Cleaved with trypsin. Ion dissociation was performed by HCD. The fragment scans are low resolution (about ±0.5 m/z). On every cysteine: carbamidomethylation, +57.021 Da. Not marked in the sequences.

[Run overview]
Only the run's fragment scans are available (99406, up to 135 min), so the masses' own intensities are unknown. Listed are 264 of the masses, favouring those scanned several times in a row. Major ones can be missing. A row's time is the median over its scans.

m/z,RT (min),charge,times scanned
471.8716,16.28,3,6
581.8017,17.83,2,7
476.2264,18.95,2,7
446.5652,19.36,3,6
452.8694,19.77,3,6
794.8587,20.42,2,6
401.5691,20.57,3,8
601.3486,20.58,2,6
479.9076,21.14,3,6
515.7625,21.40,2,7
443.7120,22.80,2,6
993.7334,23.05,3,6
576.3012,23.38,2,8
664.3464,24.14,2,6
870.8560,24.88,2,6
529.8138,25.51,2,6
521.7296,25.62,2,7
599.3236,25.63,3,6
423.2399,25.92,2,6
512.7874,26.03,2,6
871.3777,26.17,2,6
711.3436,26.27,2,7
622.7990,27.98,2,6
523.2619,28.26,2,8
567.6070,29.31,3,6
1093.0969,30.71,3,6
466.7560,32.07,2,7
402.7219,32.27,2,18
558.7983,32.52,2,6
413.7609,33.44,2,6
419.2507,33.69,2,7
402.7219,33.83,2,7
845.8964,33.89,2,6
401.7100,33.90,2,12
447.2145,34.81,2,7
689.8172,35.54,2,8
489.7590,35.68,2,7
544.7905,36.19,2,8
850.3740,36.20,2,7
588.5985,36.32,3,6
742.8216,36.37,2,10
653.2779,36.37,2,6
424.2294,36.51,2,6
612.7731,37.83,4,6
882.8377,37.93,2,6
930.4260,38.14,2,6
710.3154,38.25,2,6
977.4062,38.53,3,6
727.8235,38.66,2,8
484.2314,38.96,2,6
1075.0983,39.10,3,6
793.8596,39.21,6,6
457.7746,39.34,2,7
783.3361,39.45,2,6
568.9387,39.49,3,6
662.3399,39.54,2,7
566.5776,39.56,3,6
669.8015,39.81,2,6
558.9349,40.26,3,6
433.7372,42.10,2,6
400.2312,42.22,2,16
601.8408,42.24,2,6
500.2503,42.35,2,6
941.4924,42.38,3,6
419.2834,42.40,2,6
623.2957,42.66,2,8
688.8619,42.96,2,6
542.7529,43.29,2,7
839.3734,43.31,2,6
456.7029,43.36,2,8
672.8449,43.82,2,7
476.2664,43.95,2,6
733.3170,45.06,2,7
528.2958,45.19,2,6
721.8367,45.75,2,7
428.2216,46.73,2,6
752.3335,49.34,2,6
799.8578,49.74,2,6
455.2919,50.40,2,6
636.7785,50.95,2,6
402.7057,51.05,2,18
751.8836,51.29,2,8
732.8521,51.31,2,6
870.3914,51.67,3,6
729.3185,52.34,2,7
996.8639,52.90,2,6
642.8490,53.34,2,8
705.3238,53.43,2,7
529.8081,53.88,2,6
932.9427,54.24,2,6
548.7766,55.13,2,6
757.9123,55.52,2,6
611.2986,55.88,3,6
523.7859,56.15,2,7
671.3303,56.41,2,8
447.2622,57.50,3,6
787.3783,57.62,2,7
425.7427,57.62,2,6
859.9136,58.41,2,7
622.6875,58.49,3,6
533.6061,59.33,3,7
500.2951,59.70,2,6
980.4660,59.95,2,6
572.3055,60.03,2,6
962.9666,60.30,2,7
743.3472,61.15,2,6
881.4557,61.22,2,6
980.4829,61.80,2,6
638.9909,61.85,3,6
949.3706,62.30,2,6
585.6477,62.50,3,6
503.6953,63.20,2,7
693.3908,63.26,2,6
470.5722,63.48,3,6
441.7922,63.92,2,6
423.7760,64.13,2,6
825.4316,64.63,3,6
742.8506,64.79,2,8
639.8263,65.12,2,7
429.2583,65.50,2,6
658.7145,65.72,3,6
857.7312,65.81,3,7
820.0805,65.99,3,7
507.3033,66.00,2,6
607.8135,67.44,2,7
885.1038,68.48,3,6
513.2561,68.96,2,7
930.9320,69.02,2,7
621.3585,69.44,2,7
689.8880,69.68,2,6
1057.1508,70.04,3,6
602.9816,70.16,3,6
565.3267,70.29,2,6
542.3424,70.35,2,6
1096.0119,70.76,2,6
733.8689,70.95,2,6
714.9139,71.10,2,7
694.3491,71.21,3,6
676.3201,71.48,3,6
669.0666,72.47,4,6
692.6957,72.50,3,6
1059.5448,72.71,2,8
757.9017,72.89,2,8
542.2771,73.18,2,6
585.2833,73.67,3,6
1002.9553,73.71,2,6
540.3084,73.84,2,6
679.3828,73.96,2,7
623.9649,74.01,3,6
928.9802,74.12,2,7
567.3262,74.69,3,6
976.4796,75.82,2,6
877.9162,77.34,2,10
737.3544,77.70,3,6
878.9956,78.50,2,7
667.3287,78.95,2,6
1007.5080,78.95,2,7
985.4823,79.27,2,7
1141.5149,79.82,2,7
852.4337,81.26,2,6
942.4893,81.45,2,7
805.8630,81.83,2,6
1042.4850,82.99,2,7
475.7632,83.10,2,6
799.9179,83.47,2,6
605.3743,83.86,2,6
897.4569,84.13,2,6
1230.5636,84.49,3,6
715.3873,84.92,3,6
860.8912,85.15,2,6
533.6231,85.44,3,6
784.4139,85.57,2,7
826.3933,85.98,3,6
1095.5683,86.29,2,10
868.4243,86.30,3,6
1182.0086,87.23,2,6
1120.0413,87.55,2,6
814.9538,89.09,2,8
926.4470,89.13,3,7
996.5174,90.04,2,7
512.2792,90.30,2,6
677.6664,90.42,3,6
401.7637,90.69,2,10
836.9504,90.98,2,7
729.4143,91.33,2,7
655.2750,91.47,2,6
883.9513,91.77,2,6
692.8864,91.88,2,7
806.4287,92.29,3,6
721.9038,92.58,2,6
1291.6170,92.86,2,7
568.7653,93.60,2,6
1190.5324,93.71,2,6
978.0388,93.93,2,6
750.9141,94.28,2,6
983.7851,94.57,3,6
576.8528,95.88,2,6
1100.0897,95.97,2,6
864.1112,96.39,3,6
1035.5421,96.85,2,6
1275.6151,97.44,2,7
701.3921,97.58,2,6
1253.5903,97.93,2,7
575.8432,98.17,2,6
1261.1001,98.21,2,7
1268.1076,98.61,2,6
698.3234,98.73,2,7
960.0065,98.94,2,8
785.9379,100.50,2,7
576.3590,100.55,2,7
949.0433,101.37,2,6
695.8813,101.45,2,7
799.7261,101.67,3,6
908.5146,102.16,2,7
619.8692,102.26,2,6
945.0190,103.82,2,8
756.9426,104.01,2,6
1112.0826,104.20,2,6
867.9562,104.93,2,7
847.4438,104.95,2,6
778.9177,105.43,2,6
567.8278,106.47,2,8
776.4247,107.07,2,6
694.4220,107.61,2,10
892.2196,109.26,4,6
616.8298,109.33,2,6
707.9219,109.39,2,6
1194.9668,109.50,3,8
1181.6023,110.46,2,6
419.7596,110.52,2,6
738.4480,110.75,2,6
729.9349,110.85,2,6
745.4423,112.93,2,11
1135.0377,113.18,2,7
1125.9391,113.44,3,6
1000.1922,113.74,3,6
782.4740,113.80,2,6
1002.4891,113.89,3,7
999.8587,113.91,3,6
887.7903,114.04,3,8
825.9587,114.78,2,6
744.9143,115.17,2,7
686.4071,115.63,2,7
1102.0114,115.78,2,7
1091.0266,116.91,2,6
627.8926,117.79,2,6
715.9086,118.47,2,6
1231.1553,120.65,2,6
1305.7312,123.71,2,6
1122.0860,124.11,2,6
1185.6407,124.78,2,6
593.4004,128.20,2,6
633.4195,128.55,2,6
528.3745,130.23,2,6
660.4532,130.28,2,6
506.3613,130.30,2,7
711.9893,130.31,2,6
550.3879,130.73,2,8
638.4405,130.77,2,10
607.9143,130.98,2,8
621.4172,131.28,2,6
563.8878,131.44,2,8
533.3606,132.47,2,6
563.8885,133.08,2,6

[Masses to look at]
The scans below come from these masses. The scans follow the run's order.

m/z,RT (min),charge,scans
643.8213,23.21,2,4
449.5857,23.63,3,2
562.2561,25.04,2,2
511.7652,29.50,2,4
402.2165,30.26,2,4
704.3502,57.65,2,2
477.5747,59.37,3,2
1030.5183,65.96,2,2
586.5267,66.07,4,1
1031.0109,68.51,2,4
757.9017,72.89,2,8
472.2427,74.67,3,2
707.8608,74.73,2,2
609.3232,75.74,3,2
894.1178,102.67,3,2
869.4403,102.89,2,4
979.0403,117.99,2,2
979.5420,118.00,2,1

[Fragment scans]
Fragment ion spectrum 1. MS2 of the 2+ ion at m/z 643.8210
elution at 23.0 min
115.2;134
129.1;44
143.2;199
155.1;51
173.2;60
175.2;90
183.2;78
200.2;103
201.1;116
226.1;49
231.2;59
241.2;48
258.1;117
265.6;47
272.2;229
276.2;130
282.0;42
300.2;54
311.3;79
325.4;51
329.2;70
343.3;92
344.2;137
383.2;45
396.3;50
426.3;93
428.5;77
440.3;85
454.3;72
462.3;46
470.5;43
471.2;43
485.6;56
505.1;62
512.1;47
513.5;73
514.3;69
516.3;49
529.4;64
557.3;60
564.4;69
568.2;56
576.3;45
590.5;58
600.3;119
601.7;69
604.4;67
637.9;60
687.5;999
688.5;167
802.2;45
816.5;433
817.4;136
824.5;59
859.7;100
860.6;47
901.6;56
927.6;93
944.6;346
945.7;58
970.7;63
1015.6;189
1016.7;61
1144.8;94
Best candidate: AAEAQEPQSVTR
Confidence in the match: 99%
Ions assigned: a2 (115.2), b2 (143.2), y1 (175.2), b3 (272.2), y2 (276.2), b4 (343.3), y6++ (344.2), b5-NH3 (454.3), y4 (462.3), b5 (471.2), y5 (590.5), b6 (600.3), y6 (687.5), y6 M+1 (688.5), y7 (816.5), y7 M+1 (817.4), y8-NH3 (927.6), y8 (944.6), y8 M+1 (945.7), y9 (1015.6), y9 M+1 (1016.7), y10 (1144.8)

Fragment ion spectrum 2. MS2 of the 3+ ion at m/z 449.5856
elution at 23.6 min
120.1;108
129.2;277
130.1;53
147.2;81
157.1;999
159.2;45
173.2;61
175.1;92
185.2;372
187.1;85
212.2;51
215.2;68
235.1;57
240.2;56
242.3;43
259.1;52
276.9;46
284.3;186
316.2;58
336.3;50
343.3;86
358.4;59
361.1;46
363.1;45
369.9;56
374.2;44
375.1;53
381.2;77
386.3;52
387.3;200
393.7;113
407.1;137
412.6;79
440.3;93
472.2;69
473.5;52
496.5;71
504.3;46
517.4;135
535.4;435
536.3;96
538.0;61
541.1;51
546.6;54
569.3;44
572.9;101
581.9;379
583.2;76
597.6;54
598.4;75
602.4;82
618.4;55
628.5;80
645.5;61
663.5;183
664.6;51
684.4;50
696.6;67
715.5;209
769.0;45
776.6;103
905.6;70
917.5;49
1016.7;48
Best candidate: ALAGEEIKPGPHK
Confidence in the match: 99%
Ions assigned: y1-H2O (129.2), y1 (147.2), a2 (157.1), b2 (185.2), y2 (284.3), b8++ (407.1), y5-H2O (517.4), y5 (535.4), y5 M+1 (536.3), y11-H2O++ (572.9), y11++ (581.9), y6 (663.5), y6 M+1 (664.6), b7 (684.4), y7 (776.6), y8 (905.6)

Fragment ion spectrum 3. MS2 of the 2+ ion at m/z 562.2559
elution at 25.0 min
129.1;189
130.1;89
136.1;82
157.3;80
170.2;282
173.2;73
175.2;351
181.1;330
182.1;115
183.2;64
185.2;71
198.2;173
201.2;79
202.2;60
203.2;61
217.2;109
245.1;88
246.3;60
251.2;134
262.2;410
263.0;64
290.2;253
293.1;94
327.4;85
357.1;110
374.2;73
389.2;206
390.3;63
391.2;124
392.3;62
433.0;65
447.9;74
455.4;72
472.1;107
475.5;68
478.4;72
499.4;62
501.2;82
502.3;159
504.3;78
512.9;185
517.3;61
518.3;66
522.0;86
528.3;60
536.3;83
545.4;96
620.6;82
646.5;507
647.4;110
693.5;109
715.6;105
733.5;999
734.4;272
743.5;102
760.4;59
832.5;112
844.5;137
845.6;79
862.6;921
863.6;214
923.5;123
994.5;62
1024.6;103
Best candidate: NM[+15.9949]ESGSIVDR
Confidence in the match: 99%
Ions assigned: y1-H2O (157.3), y1 (175.2), b2-NH3 (245.1), b2 (262.2), y2 (290.2), b3-NH3 (374.2), y3 (389.2), y3 M+1 (390.3), b3 (391.2), y4 (502.3), b5-H2O (517.3), b5-NH3 (518.3), y6 (646.5), y6 M+1 (647.4), y7 (733.5), y7 M+1 (734.4), y8-H2O (844.5), y8-H2O M+1 (845.6), y8 (862.6), y8 M+1 (863.6)

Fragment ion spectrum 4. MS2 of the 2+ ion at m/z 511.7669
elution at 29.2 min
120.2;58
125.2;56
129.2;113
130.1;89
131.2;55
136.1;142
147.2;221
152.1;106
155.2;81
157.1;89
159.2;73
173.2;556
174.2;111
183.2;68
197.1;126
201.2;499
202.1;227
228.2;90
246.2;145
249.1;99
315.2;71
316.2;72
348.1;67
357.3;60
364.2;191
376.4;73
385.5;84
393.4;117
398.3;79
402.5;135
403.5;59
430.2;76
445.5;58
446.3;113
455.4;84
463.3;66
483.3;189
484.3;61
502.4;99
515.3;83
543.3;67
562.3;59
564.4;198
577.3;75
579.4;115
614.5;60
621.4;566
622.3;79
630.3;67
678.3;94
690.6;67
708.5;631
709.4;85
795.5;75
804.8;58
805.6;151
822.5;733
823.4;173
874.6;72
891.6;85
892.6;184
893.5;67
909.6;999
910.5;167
Best candidate: LSNSGGNFVK
Confidence in the match: 99%
Ions assigned: imm. F (120.2), y1-H2O (129.2), y1 (147.2), a2 (173.2), b2-H2O (183.2), b2 (201.2), y2 (246.2), b3 (315.2), y3 (393.4), y9++ (455.4), y5 (564.4), y6 (621.4), y6 M+1 (622.3), b7 (630.3), y7-H2O (690.6), y7 (708.5), y7 M+1 (709.4), y8 (822.5), y8 M+1 (823.4), y9 (909.6), y9 M+1 (910.5)

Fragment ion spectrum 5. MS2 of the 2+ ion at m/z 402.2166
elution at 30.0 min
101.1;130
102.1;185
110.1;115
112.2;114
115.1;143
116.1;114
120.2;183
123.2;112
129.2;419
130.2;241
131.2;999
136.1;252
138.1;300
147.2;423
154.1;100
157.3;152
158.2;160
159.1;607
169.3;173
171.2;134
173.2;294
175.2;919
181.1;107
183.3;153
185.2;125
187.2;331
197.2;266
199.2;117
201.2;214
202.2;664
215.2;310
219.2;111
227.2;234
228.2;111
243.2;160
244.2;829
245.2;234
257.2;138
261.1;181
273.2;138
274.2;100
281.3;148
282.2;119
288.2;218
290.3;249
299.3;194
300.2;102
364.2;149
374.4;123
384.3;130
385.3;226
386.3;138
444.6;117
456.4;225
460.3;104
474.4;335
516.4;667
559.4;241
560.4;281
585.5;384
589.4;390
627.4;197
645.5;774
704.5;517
Best candidate: SAEILDR
Confidence in the match: 30%
Ions assigned: a2 (131.2), y1-NH3 (158.2), b2 (159.1), y1 (175.2), y2-NH3 (273.2), b3 (288.2), y2 (290.3), y3-H2O (385.3), y4 (516.4), y5-H2O (627.4), y5 (645.5)

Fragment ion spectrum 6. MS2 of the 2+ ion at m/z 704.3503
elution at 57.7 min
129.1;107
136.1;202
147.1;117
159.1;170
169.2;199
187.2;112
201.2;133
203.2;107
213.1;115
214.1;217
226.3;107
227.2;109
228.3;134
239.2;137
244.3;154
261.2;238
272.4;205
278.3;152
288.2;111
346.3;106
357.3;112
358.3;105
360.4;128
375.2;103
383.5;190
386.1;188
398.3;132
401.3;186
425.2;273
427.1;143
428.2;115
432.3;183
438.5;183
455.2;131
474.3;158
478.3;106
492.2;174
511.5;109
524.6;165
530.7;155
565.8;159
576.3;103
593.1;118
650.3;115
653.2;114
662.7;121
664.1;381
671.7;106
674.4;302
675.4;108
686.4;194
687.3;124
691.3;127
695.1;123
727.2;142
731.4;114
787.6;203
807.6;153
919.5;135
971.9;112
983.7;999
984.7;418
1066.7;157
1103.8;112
Best candidate: YNM[+15.9949]PVIAEAVER
Confidence in the match: 90%
Ions assigned: b2-NH3 (261.2), b2 (278.3), b3 (425.2), y4 (474.3), y6 (674.4), y6 M+1 (675.4), y7 (787.6), y9 (983.7), y9 M+1 (984.7)

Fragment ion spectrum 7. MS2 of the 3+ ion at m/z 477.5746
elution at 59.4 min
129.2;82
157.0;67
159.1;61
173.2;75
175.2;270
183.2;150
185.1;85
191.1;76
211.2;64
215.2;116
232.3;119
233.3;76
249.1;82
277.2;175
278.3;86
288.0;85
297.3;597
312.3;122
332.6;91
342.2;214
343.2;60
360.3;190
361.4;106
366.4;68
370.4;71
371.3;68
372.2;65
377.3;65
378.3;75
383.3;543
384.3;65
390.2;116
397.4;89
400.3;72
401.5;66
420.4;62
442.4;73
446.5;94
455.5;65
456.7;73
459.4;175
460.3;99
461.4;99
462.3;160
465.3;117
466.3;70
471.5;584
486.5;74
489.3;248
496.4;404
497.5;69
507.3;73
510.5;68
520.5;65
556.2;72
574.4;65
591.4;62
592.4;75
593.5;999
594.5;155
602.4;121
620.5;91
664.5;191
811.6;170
Best candidate: ETM[+15.9949]EIFAPLAHR
Confidence in the match: 99%
Ions assigned: y1 (175.2), y5++ (297.3), y2 (312.3), b3-H2O (360.3), y3-NH3 (366.4), b3 (378.3), y3 (383.3), b8-H2O++ (459.4), precursor-H2O+++ (471.5), b4-H2O (489.3), y4 (496.4), y4 M+1 (497.5), b4 (507.3), y5 (593.5), y5 M+1 (594.5), b5-H2O (602.4), b5 (620.5), y6 (664.5), y7 (811.6)

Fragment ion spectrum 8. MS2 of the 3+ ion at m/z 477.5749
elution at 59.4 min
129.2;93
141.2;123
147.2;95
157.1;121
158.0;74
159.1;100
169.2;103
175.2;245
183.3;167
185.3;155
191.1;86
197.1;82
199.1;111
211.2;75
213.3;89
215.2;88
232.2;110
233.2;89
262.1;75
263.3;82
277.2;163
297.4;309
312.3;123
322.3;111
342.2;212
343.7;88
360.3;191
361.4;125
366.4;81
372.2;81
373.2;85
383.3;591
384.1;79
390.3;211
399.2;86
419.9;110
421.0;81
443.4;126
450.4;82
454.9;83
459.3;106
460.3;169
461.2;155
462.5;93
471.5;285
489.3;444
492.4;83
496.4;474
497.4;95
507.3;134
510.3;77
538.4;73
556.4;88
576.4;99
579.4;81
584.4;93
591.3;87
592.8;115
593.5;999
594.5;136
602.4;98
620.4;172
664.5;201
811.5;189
Same precursor as scan 7 and at about the same time. Shared peaks include that scan's y1, y2, y3, y4, y5, y5++, y6 and y7.
Best candidate: ETM[+15.9949]EIFAPLAHR
Confidence in the match: 99%
Ions assigned: y1 (175.2), y5++ (297.4), y2 (312.3), y3 (383.3), b7++ (419.9), b4-H2O (489.3), y4 (496.4), y4 M+1 (497.4), b4 (507.3), y5-NH3 (576.4), y5 (593.5), y5 M+1 (594.5), b5-H2O (602.4), y6 (664.5), y7 (811.5)

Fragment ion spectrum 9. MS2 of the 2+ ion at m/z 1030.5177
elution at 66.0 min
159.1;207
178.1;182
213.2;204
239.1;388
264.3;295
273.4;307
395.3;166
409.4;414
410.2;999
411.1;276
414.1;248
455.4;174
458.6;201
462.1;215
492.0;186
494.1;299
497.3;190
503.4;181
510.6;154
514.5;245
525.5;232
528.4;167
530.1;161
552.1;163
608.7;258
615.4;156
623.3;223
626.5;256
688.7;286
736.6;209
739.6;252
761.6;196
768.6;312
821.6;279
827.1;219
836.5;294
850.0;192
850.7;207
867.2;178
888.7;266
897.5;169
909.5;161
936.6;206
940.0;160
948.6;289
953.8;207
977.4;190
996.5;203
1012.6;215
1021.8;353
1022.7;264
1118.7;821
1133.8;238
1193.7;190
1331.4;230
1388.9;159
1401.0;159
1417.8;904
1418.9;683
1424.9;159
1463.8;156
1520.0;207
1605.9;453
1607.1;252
Best candidate: LGQGVSTPSDPNGNVDIYVK
Confidence in the match: 90%
Ions assigned: y3 (409.4), b5 (455.4), a6 (514.5), b6-NH3 (525.5), a7 (615.4), b7-NH3 (626.5), y6 (736.6), precursor-H2O++ (1021.8), y10 (1118.7), b13-NH3 (1193.7), y13 (1417.8), y13 M+1 (1418.9), y15 (1605.9)

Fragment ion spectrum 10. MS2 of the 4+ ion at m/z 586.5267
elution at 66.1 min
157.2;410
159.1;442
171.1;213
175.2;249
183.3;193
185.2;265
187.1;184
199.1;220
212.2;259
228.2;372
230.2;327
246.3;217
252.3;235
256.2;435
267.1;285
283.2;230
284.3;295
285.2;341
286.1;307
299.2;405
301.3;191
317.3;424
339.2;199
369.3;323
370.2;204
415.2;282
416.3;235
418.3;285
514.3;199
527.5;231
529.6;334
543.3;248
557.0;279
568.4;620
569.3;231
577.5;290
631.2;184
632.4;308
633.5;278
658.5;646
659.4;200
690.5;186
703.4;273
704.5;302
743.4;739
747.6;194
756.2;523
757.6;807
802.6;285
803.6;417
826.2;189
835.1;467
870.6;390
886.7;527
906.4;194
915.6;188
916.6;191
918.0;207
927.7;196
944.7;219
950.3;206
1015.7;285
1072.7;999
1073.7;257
Best candidate: GASSAASAASAAIDHM[+15.9949]HDWALGTK via the M+1 peak
Confidence in the match: 70%
Ions assigned: imm. W (159.1), y4 (418.3), b7-H2O (514.3), y13++ (756.2), y15++ (835.1), y16++ (870.6), b19++ or y8 (927.7)

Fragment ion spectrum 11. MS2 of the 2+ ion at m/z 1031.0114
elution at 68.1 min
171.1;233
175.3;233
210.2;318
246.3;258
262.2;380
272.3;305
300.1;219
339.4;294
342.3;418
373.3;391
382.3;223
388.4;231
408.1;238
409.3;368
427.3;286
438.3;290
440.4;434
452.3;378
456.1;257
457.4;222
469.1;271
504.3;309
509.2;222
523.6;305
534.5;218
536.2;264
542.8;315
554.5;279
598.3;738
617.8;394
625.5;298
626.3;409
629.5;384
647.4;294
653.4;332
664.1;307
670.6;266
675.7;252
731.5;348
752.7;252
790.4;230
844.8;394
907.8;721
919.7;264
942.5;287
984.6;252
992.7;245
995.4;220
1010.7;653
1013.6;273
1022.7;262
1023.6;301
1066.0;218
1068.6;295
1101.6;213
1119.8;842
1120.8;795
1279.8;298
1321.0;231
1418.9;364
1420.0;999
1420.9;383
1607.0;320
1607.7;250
Best candidate: LGQGVSTPSDPN[+0.9840]GNVDIYVK
Confidence in the match: 95%
Ions assigned: b2 (171.1), y2 (246.3), b4-NH3 (339.4), y3 (409.3), b5-NH3 (438.3), b7-H2O (625.5), y8 (907.8), b10 (942.5), y10 (1119.8), y13 (1418.9), y15 (1607.0)

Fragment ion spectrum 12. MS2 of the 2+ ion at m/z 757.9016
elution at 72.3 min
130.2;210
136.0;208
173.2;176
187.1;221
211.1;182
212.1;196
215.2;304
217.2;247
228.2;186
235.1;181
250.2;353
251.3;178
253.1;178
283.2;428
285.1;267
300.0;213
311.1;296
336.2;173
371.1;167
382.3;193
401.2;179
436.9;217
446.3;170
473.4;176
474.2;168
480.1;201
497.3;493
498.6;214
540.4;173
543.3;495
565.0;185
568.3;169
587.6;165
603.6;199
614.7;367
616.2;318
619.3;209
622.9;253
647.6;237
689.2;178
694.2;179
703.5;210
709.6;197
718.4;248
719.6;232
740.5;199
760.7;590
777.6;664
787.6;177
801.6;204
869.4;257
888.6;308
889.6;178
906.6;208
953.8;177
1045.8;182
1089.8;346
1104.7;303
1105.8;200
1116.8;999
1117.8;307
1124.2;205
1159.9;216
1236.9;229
Best candidate: VGQNPLEYAPLSAR
Confidence in the match: 99%
Ions assigned: imm. Y (136.0), b3 (285.1), b4-NH3 (382.3), y4 (446.3), y5 (543.3), y6 (614.7), y11++ (616.2), y7 (777.6), y8 (906.6), y10 (1116.8), y10 M+1 (1117.8)

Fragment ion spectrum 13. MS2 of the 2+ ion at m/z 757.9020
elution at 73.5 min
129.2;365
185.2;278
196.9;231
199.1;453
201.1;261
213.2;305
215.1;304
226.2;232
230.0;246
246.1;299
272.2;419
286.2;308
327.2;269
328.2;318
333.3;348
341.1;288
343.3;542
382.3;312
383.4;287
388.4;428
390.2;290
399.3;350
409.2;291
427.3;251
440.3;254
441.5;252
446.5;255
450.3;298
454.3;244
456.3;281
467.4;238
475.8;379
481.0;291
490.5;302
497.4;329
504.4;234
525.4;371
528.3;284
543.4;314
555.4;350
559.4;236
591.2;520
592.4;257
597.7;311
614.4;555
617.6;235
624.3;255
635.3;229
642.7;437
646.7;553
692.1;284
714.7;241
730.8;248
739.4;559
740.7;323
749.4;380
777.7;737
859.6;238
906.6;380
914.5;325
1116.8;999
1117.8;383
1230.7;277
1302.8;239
Same precursor as scan 12. The peaks in common include that scan's y4, y5, y6, y7, y8 and y10.
Best candidate: VGQNPLEYAPLSAR
Confidence in the match: 99%
Ions assigned: a2 (129.2), y3 (333.3), b4-NH3 (382.3), b4 (399.3), y4 (446.5), y5 (543.4), y6 (614.4), precursor-H2O++ (749.4), y7 (777.7), y8 (906.6), y10 (1116.8), y10 M+1 (1117.8), y11 (1230.7)

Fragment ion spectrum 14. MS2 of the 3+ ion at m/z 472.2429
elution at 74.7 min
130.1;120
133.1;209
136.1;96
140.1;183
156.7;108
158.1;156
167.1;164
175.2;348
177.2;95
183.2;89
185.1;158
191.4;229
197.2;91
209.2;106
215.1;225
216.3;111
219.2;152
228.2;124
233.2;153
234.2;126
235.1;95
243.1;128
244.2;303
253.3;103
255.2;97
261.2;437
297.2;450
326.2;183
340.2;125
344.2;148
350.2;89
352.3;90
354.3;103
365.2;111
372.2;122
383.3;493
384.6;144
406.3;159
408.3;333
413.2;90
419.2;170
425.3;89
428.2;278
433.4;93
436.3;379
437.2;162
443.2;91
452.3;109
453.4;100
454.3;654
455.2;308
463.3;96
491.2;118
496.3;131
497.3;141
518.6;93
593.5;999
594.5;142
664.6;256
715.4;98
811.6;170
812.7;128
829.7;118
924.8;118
Relative to scan 7, this peptide measures about 16.00 Da lighter. The peaks in common include that scan's y1, y3, y4, y5, y6 and y7.
Best candidate: ETMEIFAPLAHR
Confidence in the match: 99%
Ions assigned: y2++ (156.7), y1 (175.2), y3 (383.3), y7++ (406.3), y4 (496.3), y5 (593.5), y5 M+1 (594.5), y6 (664.6), y7 (811.6)

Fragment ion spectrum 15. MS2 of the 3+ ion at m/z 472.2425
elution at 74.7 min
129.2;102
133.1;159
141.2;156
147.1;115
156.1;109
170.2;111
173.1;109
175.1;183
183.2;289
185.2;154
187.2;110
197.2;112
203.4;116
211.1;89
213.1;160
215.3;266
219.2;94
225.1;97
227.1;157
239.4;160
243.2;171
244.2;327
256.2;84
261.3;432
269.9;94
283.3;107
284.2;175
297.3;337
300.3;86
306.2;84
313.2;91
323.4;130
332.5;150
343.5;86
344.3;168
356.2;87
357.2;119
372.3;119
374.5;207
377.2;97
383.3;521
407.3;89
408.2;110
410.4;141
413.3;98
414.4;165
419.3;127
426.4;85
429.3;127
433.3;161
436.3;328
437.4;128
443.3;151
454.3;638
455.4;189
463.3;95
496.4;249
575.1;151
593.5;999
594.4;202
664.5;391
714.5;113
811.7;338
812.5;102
The same precursor as scan 14 and at about the same time. Shared peaks include scan 14's y1, y3, y4, y5, y6 and y7.
Best candidate: ETMEIFAPLAHR
Confidence in the match: 98%
Ions assigned: y1 (175.1), y5++ (297.3), b3-H2O (344.3), y3 (383.3), y4 (496.4), y5 (593.5), y5 M+1 (594.4), y6 (664.5), y7 (811.7), y7 M+1 (812.5)

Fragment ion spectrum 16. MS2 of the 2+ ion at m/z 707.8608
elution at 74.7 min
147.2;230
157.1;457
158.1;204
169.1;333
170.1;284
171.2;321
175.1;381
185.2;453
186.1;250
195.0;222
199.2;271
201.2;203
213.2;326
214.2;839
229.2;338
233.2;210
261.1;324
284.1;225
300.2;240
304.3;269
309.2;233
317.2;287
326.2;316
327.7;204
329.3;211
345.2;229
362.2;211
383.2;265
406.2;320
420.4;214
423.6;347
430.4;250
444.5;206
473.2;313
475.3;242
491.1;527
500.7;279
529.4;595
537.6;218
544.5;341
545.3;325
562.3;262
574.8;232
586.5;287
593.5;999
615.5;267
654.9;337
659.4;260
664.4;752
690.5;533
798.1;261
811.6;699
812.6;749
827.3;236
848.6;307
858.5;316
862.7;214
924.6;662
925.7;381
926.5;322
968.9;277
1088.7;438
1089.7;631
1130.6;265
The same neutral mass as scan 14, at another charge and at about the same time. The peaks in common include scan 14's y1, y3, y5, y6, y7 and y7++.
Best candidate: ETMEIFAPLAHR
Confidence in the match: 99%
Ions assigned: y1-H2O (157.1), y1 (175.1), b2-H2O (213.2), b3 (362.2), y3 (383.2), y7++ (406.2), b4-H2O (473.2), b4 (491.1), y5 (593.5), y6 (664.4), y7 (811.6), y8 (924.6), y8 M+1 (925.7)

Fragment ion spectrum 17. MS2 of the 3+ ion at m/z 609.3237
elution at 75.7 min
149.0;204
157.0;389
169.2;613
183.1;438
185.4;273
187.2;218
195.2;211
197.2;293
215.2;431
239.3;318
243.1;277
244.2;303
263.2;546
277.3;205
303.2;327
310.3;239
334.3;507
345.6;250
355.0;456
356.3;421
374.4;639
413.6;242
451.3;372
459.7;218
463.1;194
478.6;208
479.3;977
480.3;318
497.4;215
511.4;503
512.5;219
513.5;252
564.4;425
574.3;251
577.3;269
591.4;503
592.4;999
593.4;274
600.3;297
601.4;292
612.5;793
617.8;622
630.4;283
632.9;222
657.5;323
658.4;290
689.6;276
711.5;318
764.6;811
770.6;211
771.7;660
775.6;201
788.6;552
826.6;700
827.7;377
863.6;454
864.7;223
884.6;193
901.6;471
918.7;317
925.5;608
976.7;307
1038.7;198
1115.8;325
Best candidate: [-17.0265]-QETHLPVIVDVTHAAGR
Confidence in the match: 99%
Ions assigned: y3 (303.2), b6++ (345.6), y4-H2O or y7++ (356.3), y4 (374.4), b4 (479.3), b4 M+1 (480.3), y5 (511.4), y5 M+1 (512.5), b5 (592.4), b5 M+1 (593.4), y6 (612.5), y12++ (617.8), y7 (711.5), b7-H2O (770.6), b7 (788.6), y8 or b16++ (826.6), b8-NH3 (884.6), b8 (901.6), y9 (925.5), y10 (1038.7), b10 (1115.8)

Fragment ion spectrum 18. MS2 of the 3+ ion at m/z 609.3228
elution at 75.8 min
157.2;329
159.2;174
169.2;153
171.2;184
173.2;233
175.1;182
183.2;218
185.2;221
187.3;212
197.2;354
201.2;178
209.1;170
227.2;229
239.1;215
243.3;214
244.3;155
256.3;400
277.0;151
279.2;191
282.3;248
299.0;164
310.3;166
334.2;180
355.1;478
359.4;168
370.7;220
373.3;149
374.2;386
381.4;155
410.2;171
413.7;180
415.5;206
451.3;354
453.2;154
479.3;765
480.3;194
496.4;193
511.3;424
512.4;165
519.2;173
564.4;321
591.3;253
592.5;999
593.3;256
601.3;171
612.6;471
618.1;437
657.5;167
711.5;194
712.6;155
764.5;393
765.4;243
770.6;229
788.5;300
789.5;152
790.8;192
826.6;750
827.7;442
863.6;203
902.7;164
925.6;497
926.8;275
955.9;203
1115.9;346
The same precursor as scan 17 and at about the same time. Recurring here: scan 17's b7, b10, y4, y5, y6, y7, y9 and y12++.
Best candidate: [-17.0265]-QETHLPVIVDVTHAAGR
Confidence in the match: 99%
Ions assigned: y1-H2O (157.2), y1 (175.1), y5++ (256.3), y4 (374.2), y8++ (413.7), b8++ (451.3), b4 (479.3), b4 M+1 (480.3), y5 (511.3), y5 M+1 (512.4), b5 (592.5), b5 M+1 (593.3), y6 (612.6), y12++ (618.1), y7 (711.5), b7-H2O (770.6), b7 (788.5), b7 M+1 (789.5), y8 or b16++ (826.6), y9 (925.6), y9 M+1 (926.8), b10 (1115.9)

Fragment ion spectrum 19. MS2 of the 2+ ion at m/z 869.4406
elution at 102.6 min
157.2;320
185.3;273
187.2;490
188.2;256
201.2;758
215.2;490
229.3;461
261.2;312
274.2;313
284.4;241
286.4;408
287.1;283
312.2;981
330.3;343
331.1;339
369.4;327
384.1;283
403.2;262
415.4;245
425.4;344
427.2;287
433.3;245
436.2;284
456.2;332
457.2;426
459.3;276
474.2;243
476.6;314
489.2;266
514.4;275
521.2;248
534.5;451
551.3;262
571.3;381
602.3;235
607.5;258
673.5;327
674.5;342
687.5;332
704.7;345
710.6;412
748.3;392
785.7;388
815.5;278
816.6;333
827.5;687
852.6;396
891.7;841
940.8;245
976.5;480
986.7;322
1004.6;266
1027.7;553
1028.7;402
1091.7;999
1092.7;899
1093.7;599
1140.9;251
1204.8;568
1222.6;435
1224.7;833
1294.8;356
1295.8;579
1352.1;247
Best candidate: GDTIFISLPM[+15.9949]LTEER
Confidence in the match: 99%
Ions assigned: b3 (274.2), b4-H2O (369.4), y3-H2O (415.4), y3 (433.3), y4 or b5 (534.5), y7 (891.7), y8 (1004.6), y9 (1091.7), y10 (1204.8)

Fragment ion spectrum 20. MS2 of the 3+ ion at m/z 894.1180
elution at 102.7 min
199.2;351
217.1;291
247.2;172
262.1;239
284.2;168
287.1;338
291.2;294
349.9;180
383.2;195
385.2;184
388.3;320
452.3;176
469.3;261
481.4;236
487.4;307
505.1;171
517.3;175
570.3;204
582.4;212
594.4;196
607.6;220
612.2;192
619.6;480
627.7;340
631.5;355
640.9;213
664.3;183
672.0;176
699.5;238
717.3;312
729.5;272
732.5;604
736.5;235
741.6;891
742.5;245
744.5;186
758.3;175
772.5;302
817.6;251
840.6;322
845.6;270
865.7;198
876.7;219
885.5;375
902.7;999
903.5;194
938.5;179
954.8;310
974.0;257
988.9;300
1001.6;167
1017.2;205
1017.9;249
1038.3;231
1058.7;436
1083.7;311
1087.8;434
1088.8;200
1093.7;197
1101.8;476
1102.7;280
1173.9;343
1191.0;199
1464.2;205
Best candidate: unidentified

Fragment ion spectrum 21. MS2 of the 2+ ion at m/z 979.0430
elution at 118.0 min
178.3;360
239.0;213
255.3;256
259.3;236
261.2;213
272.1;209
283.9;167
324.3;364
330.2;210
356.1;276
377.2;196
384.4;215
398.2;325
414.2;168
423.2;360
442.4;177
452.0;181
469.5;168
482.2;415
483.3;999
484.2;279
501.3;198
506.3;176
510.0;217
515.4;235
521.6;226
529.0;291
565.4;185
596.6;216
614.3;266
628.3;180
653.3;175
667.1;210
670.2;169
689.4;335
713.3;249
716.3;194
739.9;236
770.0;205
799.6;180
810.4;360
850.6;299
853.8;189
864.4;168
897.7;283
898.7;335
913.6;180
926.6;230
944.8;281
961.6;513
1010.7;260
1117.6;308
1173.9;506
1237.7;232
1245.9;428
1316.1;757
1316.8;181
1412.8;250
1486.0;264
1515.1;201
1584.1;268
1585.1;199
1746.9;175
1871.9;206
Best candidate: DLTLAQAAYLTSLIPNPR
Confidence in the match: 98%
Ions assigned: y2-NH3 (255.3), y2 (272.1), b3 (330.2), y4 (483.3), y4 M+1 (484.2), y5 (596.6), b7 (713.3), y8 (897.7), y9 (1010.7), y10 (1173.9), y12 (1316.1), y14 (1515.1)

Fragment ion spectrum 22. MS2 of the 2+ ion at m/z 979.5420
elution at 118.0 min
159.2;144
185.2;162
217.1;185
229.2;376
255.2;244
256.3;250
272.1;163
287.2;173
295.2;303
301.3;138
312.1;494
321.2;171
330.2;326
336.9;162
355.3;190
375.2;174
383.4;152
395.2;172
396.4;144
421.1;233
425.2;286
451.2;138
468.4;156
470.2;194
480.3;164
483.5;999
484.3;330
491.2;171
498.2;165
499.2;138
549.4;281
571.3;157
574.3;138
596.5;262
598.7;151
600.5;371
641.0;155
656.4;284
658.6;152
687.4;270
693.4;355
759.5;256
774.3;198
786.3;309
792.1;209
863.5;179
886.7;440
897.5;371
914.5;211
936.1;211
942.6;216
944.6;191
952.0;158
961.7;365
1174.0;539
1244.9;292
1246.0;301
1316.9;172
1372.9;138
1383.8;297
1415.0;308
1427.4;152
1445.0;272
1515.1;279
Best candidate: DLTLAQAAYLTSLIPNPR via the M+1 peak
Confidence in the match: 99%
Ions assigned: b2 (229.2), y2-NH3 (255.2), y2 (272.1), b3-H2O (312.1), b3 (330.2), b4-H2O (425.2), y4 (483.5), y4 M+1 (484.3), y5 (596.5), y12++ (658.6), y8 (897.5), y10 (1174.0), y11 (1244.9), y14 (1515.1)

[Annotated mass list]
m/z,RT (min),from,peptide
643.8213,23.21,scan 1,AAEAQEPQSVTR
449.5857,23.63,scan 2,ALAGEEIKPGPHK
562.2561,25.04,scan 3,NM[+15.9949]ESGSIVDR
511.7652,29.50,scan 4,LSNSGGNFVK
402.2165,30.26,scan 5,SAEILDR (only a guess)
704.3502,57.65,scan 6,YNM[+15.9949]PVIAEAVER
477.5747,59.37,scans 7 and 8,ETM[+15.9949]EIFAPLAHR
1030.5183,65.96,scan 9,LGQGVSTPSDPNGNVDIYVK
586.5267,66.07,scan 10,GASSAASAASAAIDHM[+15.9949]HDWALGTK via the M+1 peak (uncertain)
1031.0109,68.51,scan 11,LGQGVSTPSDPN[+0.9840]GNVDIYVK
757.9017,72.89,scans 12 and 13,VGQNPLEYAPLSAR
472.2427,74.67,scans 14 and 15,ETMEIFAPLAHR
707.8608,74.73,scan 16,ETMEIFAPLAHR
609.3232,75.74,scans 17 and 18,[-17.0265]-QETHLPVIVDVTHAAGR
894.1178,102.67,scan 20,unknown
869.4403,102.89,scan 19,GDTIFISLPM[+15.9949]LTEER
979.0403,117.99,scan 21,DLTLAQAAYLTSLIPNPR
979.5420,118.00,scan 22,DLTLAQAAYLTSLIPNPR via the M+1 peak